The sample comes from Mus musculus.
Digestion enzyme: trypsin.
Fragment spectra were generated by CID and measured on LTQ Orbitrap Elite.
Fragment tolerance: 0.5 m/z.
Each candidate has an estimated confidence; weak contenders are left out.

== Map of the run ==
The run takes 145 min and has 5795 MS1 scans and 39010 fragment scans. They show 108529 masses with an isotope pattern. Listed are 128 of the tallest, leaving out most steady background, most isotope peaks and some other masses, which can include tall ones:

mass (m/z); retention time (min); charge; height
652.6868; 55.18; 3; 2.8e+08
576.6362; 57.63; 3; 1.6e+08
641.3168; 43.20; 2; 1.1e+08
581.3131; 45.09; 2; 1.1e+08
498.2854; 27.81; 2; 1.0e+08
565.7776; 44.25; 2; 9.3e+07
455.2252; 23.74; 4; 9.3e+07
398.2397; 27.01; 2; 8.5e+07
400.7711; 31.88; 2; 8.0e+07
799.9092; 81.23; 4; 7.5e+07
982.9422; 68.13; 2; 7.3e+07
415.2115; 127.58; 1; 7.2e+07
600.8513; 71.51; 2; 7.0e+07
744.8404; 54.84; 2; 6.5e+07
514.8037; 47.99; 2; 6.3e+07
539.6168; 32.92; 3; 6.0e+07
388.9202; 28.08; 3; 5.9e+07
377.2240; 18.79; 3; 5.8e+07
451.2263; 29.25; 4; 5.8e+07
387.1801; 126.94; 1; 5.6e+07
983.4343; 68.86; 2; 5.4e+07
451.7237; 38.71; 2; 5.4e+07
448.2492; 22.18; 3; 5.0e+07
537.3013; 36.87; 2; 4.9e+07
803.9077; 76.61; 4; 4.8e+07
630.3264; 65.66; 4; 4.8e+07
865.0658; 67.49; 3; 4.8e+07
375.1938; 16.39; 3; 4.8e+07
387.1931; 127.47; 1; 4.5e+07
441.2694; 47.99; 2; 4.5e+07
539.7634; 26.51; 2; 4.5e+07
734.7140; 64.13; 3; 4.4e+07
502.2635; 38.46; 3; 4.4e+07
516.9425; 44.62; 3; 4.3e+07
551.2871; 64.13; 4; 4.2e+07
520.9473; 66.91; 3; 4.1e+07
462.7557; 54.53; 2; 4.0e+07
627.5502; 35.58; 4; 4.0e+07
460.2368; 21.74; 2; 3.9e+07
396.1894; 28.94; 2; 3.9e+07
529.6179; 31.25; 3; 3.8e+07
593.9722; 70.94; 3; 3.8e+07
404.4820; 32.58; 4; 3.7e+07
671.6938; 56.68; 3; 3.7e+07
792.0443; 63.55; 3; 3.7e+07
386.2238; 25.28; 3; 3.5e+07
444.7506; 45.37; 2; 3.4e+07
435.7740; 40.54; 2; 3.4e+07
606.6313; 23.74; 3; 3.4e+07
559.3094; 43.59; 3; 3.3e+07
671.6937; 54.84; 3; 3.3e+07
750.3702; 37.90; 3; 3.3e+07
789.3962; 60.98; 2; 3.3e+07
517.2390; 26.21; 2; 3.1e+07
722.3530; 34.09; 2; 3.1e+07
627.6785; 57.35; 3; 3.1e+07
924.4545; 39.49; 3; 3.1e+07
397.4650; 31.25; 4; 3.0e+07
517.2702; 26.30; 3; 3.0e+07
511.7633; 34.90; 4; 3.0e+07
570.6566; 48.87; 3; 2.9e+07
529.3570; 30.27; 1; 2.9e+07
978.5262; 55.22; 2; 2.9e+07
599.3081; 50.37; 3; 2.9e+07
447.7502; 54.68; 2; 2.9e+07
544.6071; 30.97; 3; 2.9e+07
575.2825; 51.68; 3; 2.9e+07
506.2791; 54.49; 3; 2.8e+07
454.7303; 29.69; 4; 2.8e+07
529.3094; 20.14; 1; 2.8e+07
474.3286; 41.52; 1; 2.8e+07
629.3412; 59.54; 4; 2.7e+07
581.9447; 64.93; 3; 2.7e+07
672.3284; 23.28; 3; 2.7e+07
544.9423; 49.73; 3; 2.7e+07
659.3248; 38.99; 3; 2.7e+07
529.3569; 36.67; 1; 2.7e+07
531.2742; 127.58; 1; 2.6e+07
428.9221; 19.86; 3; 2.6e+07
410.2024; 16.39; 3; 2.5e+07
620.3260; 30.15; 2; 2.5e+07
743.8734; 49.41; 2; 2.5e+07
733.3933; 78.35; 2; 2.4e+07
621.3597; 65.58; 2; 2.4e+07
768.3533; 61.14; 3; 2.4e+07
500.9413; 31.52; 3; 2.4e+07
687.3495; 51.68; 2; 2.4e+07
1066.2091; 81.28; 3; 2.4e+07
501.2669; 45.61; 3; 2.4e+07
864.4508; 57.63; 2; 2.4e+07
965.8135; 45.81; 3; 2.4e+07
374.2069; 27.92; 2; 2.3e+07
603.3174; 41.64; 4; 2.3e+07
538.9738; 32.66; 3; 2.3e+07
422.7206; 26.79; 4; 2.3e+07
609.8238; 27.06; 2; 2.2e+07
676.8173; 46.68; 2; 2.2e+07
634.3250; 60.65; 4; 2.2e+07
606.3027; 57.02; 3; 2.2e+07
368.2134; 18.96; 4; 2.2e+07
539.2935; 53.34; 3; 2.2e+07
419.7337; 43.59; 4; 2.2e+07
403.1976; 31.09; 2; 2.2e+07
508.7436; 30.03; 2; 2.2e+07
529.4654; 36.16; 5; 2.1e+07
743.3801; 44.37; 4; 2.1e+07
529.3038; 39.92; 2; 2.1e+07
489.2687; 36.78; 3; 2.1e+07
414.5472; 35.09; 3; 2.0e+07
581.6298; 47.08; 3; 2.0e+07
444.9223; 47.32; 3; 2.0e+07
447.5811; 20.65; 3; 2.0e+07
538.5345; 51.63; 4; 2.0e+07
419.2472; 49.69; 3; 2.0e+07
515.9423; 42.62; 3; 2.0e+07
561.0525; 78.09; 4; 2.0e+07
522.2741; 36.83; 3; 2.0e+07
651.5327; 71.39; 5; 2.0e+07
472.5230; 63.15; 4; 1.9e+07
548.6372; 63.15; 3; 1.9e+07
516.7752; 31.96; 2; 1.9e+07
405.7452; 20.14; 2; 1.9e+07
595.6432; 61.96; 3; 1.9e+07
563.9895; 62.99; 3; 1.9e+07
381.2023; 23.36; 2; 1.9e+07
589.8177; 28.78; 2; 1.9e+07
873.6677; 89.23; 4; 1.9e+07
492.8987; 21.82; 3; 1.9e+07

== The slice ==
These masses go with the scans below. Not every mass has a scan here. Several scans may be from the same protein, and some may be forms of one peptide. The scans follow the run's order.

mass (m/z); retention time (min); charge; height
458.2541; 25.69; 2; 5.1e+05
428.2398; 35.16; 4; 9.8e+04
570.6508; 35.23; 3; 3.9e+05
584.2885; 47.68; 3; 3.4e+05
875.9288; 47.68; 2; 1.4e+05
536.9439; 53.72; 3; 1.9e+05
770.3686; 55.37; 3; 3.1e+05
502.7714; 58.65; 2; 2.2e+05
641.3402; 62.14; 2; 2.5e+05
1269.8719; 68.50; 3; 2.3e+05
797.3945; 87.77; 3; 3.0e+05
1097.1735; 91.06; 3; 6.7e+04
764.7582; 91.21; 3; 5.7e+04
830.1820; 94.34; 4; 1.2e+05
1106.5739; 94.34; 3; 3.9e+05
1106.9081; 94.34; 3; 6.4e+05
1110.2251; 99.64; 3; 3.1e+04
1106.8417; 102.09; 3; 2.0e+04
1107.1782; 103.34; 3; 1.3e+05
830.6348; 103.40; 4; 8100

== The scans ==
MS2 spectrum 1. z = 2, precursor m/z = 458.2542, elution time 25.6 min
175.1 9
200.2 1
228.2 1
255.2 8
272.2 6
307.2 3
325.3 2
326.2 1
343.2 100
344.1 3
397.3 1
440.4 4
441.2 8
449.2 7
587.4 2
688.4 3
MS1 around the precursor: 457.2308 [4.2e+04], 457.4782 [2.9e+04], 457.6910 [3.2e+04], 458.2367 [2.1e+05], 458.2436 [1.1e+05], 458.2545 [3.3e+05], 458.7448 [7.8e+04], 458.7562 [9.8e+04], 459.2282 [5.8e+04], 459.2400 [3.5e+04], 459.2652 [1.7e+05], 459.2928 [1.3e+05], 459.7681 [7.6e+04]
Marked peaks: 175.1 [y1], 272.2 [b3], 343.2 [b4], 440.4 [b5], 255.2 [b3-17], 325.3 [b4-18], 449.2 [p-18^2+]
Candidate sequences: {"GR(cit)GAPVTTR": "45%", "NLTGLNQR": "15%", "something else": "40%"}
More than one peptide fits the precursor and some of the fragments.

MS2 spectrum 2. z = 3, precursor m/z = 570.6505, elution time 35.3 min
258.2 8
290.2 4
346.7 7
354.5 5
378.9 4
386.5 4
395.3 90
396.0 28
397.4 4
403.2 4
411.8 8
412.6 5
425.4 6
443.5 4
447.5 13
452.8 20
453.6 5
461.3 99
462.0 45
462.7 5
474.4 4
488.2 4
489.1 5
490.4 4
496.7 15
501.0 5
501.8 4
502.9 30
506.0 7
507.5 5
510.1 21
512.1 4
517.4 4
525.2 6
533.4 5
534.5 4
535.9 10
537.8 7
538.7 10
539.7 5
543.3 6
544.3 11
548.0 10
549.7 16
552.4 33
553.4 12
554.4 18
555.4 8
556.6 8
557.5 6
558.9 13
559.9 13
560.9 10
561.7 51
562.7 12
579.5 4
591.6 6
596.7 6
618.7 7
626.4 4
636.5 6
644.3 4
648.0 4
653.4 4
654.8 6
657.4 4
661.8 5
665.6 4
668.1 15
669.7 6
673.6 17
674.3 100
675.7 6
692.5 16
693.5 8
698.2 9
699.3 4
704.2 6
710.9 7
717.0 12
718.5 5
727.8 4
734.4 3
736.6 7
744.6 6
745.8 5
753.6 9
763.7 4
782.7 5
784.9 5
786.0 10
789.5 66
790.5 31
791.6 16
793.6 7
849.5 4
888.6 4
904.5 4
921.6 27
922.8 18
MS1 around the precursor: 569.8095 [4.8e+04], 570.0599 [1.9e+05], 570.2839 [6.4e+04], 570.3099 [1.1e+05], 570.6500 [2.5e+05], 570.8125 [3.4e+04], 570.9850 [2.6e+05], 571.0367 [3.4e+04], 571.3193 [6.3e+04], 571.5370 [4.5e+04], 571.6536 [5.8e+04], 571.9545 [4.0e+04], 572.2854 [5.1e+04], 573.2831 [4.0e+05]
Marked peaks: 692.5 [y6], 789.5 [y7], 395.3 [y7^2+], 888.6 [y8], 507.5 [b4], 636.5 [b5], 411.8 [b6^2+], 921.6 [b7], 461.3 [b7^2+], 510.1 [b8^2+], 693.5 [y6 iso1], 790.5 [y7 iso1], 922.8 [b7 iso1]
Candidate sequences: {"KKIHEWVPPSTPYK": "95%"}

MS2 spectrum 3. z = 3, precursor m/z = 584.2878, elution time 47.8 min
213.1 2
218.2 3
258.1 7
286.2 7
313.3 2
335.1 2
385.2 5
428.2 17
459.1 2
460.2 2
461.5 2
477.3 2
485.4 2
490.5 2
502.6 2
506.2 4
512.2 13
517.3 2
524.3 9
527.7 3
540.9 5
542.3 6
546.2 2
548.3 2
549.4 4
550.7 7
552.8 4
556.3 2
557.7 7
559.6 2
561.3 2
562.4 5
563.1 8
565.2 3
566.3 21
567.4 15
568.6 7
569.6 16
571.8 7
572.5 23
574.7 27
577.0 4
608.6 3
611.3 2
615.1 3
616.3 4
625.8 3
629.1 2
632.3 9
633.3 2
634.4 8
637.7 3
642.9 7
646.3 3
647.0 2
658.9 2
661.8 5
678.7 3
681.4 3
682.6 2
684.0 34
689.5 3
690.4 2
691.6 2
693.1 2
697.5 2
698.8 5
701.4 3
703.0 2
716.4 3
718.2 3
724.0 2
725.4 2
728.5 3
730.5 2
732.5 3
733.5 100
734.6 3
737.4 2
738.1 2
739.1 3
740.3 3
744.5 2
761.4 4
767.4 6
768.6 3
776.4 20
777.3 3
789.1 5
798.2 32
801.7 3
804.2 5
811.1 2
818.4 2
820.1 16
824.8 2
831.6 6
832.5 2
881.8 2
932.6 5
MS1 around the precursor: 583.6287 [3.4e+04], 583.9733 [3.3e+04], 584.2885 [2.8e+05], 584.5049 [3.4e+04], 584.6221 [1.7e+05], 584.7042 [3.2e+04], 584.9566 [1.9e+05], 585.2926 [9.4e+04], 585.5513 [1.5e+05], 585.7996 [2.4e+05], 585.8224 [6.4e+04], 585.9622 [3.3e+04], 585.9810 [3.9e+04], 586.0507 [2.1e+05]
Marked peaks: 831.6 [y8], 632.3 [y12^2+], 286.2 [b2], 634.4 [b6], 524.3 [b10^2+], 574.7 [b11^2+], 832.5 [y8 iso1]
Candidate sequences: {"ERSGGM(ox)DAVQTVTGGLR at M+1": "90%"}

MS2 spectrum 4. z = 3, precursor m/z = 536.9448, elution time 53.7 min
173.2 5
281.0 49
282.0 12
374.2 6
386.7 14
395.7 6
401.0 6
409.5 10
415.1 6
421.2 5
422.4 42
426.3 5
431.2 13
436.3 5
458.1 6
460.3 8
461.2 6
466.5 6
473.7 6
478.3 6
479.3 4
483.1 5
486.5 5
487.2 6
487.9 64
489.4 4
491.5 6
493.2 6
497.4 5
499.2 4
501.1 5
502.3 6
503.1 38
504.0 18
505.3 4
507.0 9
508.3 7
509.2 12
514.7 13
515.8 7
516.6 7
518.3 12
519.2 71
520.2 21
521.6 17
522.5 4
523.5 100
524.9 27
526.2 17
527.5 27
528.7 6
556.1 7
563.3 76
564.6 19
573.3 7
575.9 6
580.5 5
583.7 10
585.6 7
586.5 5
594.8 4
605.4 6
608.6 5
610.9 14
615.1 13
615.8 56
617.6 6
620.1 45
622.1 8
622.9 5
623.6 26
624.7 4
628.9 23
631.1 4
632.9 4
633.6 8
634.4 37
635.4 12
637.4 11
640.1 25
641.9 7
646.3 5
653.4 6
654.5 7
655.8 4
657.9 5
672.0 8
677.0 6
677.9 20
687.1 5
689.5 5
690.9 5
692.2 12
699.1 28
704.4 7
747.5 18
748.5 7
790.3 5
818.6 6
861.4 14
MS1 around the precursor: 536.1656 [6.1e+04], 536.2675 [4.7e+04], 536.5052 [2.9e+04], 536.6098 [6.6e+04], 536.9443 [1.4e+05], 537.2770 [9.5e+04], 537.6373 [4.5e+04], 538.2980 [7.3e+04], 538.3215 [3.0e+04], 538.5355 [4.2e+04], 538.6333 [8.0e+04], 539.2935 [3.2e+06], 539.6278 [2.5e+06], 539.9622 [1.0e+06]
Marked peaks: none
Candidate sequences: not identified

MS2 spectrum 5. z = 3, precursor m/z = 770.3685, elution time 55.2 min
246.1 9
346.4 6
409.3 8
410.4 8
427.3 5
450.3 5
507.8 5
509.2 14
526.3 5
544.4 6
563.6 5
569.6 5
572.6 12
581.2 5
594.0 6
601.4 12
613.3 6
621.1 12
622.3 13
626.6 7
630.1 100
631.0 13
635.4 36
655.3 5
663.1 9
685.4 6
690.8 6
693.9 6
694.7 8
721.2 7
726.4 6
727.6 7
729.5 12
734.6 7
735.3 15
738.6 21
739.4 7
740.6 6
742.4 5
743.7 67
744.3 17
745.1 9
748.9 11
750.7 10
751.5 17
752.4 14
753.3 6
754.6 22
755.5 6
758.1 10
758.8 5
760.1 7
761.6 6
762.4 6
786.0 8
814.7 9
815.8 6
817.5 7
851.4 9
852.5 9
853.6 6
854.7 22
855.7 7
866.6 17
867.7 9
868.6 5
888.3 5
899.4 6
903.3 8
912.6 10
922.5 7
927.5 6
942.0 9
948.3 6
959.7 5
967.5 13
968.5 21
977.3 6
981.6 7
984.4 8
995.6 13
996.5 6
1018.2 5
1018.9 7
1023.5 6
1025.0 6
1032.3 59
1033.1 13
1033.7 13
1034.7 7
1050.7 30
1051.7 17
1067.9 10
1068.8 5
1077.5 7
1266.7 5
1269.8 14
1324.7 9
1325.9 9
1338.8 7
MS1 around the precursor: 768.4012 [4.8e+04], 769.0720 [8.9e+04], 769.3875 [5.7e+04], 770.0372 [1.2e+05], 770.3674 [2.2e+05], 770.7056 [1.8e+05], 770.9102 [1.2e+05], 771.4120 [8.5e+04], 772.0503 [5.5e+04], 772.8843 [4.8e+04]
Marked peaks: 246.1 [y2], 738.6 [y6], 851.4 [y7], 922.5 [y8], 1050.7 [y9], 854.7 [y14^2+], 601.4 [b5], 572.6 [b9^2+], 630.1 [b10^2+], 693.9 [b11^2+], 729.5 [b12^2+], 786.0 [b13^2+], 1032.3 [b17^2+], 1067.9 [b18^2+], 967.5 [b16^2+ or y16-18^2+], 1051.7 [y9 iso1]
Candidate sequences: {"LSREDRWAEDQALYAEEAR at M+1": "80%", "LSREDRWAEDQ(deam)ALYAEEAR": "10%"}

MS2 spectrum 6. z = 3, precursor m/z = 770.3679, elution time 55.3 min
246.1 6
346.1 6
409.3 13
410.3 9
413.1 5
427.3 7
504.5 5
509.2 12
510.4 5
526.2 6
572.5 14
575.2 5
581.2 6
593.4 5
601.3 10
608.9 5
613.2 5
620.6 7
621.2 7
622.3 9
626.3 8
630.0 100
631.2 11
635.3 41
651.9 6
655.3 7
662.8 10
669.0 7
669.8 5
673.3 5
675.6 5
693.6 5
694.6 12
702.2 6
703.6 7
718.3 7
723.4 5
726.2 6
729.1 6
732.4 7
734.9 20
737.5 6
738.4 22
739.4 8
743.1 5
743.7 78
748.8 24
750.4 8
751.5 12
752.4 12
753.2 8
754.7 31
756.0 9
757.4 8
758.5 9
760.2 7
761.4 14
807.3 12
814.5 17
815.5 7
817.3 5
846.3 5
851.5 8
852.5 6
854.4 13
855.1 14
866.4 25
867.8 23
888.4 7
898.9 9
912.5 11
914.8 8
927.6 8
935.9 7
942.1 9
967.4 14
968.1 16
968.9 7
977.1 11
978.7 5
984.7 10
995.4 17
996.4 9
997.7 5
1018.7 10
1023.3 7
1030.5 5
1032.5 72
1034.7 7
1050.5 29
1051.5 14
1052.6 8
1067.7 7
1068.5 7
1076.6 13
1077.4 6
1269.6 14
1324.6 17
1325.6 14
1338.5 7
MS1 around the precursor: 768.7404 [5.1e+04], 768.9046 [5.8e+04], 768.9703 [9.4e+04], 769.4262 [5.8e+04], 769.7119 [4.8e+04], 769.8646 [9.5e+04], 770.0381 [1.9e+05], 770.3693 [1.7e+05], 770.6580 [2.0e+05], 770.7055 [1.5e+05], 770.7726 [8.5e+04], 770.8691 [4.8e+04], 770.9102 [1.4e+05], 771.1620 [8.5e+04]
Marked peaks: 246.1 [y2], 575.2 [y5], 738.4 [y6], 851.5 [y7], 526.2 [y9^2+], 855.1 [y14^2+], 912.5 [y15^2+], 977.1 [y16^2+], 601.3 [b5], 757.4 [b6], 572.5 [b9^2+], 630.0 [b10^2+], 694.6 [b11^2+], 867.8 [b14^2+], 1032.5 [b17^2+], 968.1 [b16^2+ or y16-18^2+]
Candidate sequences: {"LSREDRWAEDQ(deam)ALYAEEAR": "65%", "LSREDRWAEDQALYAEEAR at M+1": "15%", "something else": "20%"}

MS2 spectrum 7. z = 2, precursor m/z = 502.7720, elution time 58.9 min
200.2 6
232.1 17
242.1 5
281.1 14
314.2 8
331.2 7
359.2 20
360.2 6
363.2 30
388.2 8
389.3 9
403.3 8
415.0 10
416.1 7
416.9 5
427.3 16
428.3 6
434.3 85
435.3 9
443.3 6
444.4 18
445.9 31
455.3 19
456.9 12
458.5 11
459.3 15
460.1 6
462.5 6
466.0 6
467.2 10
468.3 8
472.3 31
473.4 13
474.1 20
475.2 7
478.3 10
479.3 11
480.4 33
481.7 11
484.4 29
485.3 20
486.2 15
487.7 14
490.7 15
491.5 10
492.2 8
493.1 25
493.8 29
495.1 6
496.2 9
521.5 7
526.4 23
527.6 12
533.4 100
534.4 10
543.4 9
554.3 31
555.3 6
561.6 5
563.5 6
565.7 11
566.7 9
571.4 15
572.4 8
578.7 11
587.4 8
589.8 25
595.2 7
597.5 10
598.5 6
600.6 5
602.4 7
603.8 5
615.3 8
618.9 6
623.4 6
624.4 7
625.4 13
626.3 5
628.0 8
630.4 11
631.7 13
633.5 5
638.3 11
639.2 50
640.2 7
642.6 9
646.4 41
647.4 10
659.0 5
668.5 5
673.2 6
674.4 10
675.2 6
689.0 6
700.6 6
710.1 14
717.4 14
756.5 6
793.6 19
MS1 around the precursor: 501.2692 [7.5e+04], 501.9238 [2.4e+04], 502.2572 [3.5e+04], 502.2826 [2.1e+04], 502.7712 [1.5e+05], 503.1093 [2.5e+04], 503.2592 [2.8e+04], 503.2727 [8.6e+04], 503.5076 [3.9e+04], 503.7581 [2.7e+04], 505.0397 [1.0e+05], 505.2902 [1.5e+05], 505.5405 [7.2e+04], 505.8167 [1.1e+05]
Marked peaks: 232.1 [y2], 363.2 [y3], 434.3 [y4], 533.4 [y5], 646.4 [y6], 793.6 [y7], 445.9 [y8^2+], 359.2 [b3], 472.3 [b4], 571.4 [b5], 624.4 [b6-18], 331.2 [a3], 493.8 [p-18^2+], 360.2 [b3 iso1], 435.3 [y4 iso1], 473.4 [b4 iso1], 534.4 [y5 iso1], 647.4 [y6 iso1]
Candidate sequences: {"(cam)-GPFLVAMGR": "65%", "something else": "35%"}

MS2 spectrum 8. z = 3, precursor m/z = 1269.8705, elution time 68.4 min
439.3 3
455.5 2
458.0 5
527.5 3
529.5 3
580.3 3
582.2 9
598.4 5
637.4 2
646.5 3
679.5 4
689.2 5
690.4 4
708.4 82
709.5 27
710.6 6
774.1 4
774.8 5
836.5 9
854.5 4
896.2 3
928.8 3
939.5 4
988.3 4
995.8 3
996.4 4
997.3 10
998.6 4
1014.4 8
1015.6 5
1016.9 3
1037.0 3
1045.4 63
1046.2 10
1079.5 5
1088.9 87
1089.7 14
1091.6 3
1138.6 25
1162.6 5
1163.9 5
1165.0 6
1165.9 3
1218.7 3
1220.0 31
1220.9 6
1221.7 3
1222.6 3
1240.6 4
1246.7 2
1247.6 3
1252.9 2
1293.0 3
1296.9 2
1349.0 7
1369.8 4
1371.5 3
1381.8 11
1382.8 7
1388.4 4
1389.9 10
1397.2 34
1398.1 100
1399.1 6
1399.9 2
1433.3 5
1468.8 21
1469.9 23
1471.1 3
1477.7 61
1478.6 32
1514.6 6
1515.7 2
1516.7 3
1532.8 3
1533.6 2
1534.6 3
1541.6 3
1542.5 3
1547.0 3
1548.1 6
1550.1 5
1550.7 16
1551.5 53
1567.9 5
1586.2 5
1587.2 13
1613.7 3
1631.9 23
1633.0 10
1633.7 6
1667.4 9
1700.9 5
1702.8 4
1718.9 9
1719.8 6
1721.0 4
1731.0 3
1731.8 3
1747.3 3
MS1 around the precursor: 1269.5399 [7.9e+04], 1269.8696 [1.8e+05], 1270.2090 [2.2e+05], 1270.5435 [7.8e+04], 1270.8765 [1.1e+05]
Marked peaks: 708.4 [y7], 582.2 [y12^2+], 1547.0 [y16], 896.2 [y18^2+], 997.3 [y20^2+], 1045.4 [y21^2+], 1138.6 [y23^2+], 1220.0 [y24^2+], 1398.1 [y27^2+], 1477.7 [y28^2+], 1551.5 [y29^2+], 1587.2 [y30^2+], 854.5 [b7], 1240.6 [b10], 1369.8 [b11], 1532.8 [b12], 1631.9 [b13], 1718.9 [b14], 1550.7 [b28^2+], 1468.8 [y28-18^2+], 836.5 [b7-18], 1700.9 [b14-18], 1088.9 [y22^2+ or y11-17], 709.5 [y7 iso1], 1533.6 [b12 iso1], 1633.0 [b13 iso1], 1719.8 [b14 iso1]
Candidate sequences: {"EGEC(cam)C(cam)AFC(cam)PEEYVSPN(deam)SEDVGVEGPKGDPGPQGPR": "80%", "EGEC(cam)C(cam)AFC(cam)PEEYVSPNSEDVGVEGPKGDPGPQGPR at M+1": "10%"}

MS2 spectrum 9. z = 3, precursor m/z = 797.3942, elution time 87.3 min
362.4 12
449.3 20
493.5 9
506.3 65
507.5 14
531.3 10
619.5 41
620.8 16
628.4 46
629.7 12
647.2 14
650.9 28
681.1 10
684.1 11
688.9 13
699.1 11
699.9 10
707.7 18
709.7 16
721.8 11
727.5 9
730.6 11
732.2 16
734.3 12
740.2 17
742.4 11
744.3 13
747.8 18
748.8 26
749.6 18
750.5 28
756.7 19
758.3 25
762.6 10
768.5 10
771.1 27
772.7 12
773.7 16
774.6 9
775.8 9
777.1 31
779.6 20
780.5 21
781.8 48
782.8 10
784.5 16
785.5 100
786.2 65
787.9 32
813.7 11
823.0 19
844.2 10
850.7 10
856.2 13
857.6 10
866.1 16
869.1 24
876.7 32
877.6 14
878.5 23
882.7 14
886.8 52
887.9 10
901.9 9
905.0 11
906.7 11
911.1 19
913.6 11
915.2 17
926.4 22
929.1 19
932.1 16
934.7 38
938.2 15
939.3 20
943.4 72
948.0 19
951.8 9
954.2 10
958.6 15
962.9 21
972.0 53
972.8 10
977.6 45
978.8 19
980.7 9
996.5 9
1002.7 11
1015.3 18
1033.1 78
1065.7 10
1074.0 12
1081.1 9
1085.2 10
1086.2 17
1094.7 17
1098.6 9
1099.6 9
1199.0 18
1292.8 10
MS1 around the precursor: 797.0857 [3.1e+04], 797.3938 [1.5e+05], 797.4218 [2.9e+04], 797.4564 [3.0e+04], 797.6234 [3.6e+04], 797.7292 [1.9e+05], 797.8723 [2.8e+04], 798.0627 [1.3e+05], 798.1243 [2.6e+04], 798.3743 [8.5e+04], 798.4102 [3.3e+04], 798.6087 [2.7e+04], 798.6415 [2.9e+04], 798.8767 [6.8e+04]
Marked peaks: 876.7 [y8], 977.6 [y9], 1074.0 [y19^2+], 1098.6 [b9], 650.9 [b11^2+], 707.7 [b12^2+], 886.8 [b15^2+], 943.4 [b16^2+], 934.7 [b16-18^2+], 877.6 [y8 iso1], 978.8 [y9 iso1]
Candidate sequences: {"ENKNLQEEISDLTEQ(deam)IAETGK": "55%", "something else": "45%"}

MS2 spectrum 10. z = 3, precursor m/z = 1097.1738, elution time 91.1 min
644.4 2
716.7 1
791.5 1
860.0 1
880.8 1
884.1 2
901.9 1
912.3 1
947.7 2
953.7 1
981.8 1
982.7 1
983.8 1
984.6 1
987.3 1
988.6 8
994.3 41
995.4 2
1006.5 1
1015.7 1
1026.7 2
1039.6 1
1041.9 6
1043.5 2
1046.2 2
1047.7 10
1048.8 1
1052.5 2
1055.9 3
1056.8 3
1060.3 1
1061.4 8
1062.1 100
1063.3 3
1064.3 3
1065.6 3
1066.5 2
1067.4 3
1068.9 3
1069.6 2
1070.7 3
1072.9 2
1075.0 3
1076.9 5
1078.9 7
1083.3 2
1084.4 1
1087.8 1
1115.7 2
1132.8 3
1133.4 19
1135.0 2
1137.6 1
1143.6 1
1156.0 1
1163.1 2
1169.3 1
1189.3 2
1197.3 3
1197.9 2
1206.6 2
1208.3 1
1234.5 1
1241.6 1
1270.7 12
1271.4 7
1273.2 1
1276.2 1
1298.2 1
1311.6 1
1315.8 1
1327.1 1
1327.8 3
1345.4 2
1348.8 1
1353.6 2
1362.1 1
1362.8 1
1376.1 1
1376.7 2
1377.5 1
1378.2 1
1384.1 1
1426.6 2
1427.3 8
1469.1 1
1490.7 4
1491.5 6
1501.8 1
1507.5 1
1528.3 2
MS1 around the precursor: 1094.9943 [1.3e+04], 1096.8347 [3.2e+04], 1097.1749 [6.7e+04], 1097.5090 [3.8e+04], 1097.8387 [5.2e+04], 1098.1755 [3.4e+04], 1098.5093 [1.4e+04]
Marked peaks: 1206.6 [y22^2+], 1270.7 [y23^2+], 1047.7 [b8-17 or b27^3+]
Candidate sequences: {"C(cam)IWQC(cam)KTSVSVHLMEWSPDGEYFATAGK at M+2": "45%", "something else": "55%"}

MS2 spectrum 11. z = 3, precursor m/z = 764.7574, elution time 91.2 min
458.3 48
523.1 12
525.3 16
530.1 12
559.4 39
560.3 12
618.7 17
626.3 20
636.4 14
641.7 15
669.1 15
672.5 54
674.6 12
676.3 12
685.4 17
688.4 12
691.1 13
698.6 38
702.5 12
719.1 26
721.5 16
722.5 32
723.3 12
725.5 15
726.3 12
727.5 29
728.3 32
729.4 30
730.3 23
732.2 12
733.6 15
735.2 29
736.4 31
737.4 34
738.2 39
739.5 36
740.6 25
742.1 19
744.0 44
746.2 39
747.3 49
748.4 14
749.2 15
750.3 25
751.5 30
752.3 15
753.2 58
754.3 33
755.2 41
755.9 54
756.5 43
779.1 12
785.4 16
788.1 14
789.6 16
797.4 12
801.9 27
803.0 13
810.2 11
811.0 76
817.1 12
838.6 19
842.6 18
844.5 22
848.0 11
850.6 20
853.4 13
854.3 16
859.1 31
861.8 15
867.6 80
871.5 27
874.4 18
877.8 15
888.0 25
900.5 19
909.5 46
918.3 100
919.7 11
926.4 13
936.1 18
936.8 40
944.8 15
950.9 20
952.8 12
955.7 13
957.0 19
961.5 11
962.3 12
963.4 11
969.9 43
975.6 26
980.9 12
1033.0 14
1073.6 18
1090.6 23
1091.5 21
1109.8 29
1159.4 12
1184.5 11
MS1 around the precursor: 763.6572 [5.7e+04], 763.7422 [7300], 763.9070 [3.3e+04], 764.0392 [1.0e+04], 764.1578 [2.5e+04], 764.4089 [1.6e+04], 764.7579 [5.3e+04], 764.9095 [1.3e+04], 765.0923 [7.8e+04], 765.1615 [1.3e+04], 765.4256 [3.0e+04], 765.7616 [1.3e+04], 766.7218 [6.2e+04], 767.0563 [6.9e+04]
Marked peaks: 458.3 [y4], 559.4 [y5], 672.5 [y6], 785.4 [y7], 842.6 [y8], 636.4 [y12^2+], 874.4 [b8], 669.1 [b12^2+], 811.0 [b15^2+], 867.6 [b16^2+], 918.3 [b17^2+], 1073.6 [b20^2+], 560.3 [y5 iso1]
Candidate sequences: {"(cam)-GIAVHPELFSIDNGLLTPTLK": "60%", "GIAVH(cam)PELFSIDNGLLTPTLK": "10%", "something else": "30%"}
The doubt is over which residue is modified.

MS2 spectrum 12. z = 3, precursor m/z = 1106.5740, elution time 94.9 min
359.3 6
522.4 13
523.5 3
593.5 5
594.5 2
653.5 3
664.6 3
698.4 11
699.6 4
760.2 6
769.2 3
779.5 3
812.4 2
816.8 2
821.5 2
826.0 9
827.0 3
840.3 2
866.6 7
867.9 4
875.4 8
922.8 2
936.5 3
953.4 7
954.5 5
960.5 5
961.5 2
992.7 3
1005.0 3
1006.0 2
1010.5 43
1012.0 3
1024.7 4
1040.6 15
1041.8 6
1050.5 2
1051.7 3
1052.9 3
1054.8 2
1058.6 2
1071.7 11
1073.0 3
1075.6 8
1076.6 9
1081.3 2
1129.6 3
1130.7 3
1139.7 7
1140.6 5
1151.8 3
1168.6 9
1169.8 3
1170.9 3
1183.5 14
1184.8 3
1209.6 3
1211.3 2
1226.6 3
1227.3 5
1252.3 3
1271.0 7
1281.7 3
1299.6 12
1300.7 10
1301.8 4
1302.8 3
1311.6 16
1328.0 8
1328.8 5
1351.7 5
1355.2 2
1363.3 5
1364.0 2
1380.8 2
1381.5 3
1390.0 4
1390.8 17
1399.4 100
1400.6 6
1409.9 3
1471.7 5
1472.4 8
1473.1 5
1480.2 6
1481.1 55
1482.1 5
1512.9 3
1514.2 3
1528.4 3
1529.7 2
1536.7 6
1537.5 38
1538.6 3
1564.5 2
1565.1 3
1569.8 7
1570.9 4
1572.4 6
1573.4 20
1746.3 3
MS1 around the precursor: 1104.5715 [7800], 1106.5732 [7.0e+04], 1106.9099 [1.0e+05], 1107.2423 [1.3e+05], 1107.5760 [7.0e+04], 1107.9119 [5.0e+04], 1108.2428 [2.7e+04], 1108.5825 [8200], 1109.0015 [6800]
Marked peaks: 359.3 [y3], 522.4 [y4], 593.5 [y5], 664.6 [y6], 779.5 [y7], 953.4 [y9], 1040.6 [y10], 1168.6 [y11], 1299.6 [y12], 1512.9 [y14], 1569.8 [y15], 698.4 [b8], 1010.5 [b21^2+], 1075.6 [b22^2+], 1139.7 [b23^2+], 1183.5 [b24^2+], 1328.0 [b27^2+], 1363.3 [b28^2+], 1572.4 [b32^2+], 936.5 [y9-17], 1281.7 [y12-18], 826.0 [y16-18^2+ or b17^2+], 523.5 [y4 iso1], 594.5 [y5 iso1], 699.6 [b8 iso1], 954.5 [y9 iso1], 1041.8 [y10 iso1], 1169.8 [y11 iso1], 1300.7 [y12 iso1], 1570.9 [y15 iso1]
Candidate sequences: {"AALSAGKVPPETIDSVIVGNVMQSSSDAAYLAR": "99%"}

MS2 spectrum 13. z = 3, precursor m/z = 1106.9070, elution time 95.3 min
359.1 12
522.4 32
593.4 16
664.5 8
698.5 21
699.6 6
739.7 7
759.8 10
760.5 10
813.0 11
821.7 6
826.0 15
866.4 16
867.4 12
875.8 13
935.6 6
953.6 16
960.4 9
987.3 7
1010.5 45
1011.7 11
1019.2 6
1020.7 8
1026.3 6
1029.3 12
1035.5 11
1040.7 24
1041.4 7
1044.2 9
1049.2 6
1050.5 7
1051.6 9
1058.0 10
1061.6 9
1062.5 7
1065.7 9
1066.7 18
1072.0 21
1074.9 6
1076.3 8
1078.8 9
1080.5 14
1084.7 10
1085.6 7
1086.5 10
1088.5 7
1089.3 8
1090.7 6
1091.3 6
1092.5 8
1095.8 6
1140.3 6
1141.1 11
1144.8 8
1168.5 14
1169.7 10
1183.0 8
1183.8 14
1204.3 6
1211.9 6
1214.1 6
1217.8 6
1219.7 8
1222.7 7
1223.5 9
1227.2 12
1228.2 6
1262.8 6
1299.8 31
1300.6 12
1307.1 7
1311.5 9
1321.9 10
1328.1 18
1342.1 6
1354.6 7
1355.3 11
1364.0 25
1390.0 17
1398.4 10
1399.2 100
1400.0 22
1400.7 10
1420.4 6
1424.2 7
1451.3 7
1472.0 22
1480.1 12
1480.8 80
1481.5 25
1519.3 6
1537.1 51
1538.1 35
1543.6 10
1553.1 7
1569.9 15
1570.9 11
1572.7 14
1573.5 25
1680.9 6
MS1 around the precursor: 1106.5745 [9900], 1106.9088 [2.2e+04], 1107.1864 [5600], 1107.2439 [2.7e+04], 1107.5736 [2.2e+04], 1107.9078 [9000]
Marked peaks: none
Candidate sequences: no reliable match

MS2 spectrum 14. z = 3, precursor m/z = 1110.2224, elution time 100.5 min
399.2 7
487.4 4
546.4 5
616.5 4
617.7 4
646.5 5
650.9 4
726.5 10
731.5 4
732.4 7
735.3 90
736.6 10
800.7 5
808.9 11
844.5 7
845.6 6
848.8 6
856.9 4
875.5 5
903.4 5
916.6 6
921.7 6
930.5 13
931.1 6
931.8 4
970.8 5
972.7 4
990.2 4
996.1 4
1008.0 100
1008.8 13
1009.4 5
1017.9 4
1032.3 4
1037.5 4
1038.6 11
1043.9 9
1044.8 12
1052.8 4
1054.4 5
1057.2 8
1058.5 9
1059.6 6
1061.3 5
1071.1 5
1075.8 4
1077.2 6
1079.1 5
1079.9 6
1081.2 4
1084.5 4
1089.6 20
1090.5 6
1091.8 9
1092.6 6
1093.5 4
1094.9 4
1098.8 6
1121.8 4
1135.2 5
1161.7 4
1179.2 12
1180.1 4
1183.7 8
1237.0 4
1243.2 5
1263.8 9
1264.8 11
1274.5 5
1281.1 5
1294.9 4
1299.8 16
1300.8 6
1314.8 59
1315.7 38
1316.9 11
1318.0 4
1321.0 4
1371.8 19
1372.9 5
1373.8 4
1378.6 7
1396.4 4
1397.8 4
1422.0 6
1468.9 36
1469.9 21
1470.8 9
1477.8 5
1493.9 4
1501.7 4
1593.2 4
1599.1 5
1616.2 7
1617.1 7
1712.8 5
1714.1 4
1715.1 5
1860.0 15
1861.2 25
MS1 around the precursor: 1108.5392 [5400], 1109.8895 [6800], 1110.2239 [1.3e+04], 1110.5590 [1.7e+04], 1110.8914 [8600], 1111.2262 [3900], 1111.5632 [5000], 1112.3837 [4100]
Marked peaks: none
Candidate sequences: no peptide assigned

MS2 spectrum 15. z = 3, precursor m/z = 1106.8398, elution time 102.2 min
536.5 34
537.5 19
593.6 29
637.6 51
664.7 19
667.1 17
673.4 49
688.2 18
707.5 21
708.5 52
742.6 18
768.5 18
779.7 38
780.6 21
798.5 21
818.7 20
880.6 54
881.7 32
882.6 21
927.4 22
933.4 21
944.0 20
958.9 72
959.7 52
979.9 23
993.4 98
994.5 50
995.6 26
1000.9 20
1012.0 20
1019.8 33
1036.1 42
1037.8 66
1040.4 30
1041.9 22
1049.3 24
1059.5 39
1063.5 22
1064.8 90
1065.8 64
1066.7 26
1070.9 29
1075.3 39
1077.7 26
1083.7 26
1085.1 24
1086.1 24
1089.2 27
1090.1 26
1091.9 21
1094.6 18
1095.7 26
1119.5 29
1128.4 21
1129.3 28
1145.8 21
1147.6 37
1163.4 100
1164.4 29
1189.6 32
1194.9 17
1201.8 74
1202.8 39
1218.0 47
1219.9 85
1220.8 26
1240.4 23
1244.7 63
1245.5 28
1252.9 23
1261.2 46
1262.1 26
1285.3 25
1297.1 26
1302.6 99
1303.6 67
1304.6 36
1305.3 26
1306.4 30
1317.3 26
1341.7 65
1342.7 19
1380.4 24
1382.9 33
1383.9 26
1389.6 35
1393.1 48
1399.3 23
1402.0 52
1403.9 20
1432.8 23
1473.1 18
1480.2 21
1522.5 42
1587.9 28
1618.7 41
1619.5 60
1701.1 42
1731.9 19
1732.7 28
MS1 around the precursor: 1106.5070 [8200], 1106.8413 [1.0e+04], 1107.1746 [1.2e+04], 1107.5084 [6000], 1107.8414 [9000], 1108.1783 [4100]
Marked peaks: 536.5 [y4], 637.6 [y5], 708.5 [y6], 779.7 [y7], 880.6 [y8], 1064.8 [y10], 1201.8 [y11], 1302.6 [y12], 1402.0 [y13], 1473.1 [y14], 944.0 [y18^2+], 1037.8 [y20^2+], 1145.8 [y22^2+], 1218.0 [y24^2+], 1261.2 [y25^2+], 1389.6 [y27^2+], 798.5 [b6], 1619.5 [b15], 1732.7 [b16], 1059.5 [b20^2+], 1128.4 [b21^2+], 1306.4 [b25^2+], 1341.7 [b26^2+], 1522.5 [b29^2+], 780.6 [y7 iso1], 881.7 [y8 iso1], 1065.8 [y10 iso1], 1202.8 [y11 iso1], 1303.6 [y12 iso1]
Candidate sequences: {"M(ox)ETYC(cam)N(-nh3)SGSTDTSSVINAVTHALTAATPYTR": "70%", "something else": "30%"}

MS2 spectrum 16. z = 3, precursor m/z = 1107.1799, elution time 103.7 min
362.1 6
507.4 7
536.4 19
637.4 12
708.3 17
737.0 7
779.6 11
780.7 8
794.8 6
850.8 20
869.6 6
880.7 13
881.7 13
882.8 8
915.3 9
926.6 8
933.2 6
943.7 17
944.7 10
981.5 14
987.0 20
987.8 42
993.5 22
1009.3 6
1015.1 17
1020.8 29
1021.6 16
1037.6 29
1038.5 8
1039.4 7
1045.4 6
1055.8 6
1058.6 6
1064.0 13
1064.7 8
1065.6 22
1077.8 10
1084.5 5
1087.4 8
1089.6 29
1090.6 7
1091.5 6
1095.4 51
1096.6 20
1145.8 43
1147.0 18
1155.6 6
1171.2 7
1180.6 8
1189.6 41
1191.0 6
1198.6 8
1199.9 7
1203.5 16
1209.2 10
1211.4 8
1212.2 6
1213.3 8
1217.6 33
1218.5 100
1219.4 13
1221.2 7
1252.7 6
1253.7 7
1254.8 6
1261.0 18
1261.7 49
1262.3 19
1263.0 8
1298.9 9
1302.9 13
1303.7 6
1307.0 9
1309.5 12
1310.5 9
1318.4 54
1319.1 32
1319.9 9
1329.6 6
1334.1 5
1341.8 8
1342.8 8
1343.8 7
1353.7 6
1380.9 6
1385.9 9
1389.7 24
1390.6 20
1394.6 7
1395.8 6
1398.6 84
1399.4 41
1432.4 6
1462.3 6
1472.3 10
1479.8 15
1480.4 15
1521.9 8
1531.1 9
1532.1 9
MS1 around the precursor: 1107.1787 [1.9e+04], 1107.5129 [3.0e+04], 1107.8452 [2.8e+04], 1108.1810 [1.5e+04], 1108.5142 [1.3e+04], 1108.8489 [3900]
Marked peaks: 536.4 [y4], 637.4 [y5], 708.3 [y6], 779.6 [y7], 880.7 [y8], 993.5 [y9], 1064.7 [y10], 1302.9 [y12], 737.0 [y14^2+], 850.8 [y16^2+], 943.7 [y18^2+], 1037.6 [y20^2+], 1095.4 [y21^2+], 1145.8 [y22^2+], 1217.6 [y24^2+], 1261.0 [y25^2+], 1318.4 [y26^2+], 1398.6 [y27^2+], 1479.8 [y28^2+], 1020.8 [y29^3+], 362.1 [b3], 1307.0 [b25^2+], 1329.6 [b12-18], 1218.5 [a11], 915.3 [a8 or b17-18^2+], 987.0 [y19^2+ or y28^3+], 1303.7 [y12 iso1]
Candidate sequences: {"METYC(cam)NSGSTDTSSVINAVTHALTAATPYTR": "99%"}

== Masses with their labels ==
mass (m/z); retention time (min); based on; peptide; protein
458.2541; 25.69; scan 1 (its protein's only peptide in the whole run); GR(cit)GAPVTTR (only a guess); Ttc6, if the peptide is right (rests on one peptide)
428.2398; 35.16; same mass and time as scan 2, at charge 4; KKIHEWVPPSTPYK; Ndufa12
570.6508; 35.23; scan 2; KKIHEWVPPSTPYK; Ndufa12
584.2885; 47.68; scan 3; ERSGGM(ox)DAVQTVTGGLR at M+1; Ehd4
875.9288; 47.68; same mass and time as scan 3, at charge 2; ERSGGM(ox)DAVQTVTGGLR at M+1; Ehd4
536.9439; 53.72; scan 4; unknown; -
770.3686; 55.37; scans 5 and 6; LSREDRWAEDQALYAEEAR at M+1 (modification uncertain); Synm
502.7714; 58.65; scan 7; (cam)-GPFLVAMGR (uncertain); Ldb3, if the peptide is right
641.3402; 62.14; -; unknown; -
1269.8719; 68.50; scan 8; EGEC(cam)C(cam)AFC(cam)PEEYVSPN(deam)SEDVGVEGPKGDPGPQGPR (modification uncertain); Col1a1
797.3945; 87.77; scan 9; ENKNLQEEISDLTEQ(deam)IAETGK (uncertain); a variant or close relative of Myh2, if the peptide is right
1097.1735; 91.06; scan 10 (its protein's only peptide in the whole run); C(cam)IWQC(cam)KTSVSVHLMEWSPDGEYFATAGK at M+2 (only a guess); Dmxl2, if the peptide is right (rests on one peptide)
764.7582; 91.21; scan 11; (cam)-GIAVHPELFSIDNGLLTPTLK (uncertain); Acsl1, if the peptide is right
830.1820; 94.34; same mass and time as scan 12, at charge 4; AALSAGKVPPETIDSVIVGNVMQSSSDAAYLAR; Acaa2
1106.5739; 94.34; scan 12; AALSAGKVPPETIDSVIVGNVMQSSSDAAYLAR; Acaa2
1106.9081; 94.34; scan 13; unknown; -
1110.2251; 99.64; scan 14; unknown; -
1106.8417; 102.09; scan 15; M(ox)ETYC(cam)N(-nh3)SGSTDTSSVINAVTHALTAATPYTR (uncertain); Bdh1, if the peptide is right
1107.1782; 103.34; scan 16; METYC(cam)NSGSTDTSSVINAVTHALTAATPYTR; Bdh1
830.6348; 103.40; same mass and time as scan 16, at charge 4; METYC(cam)NSGSTDTSSVINAVTHALTAATPYTR; Bdh1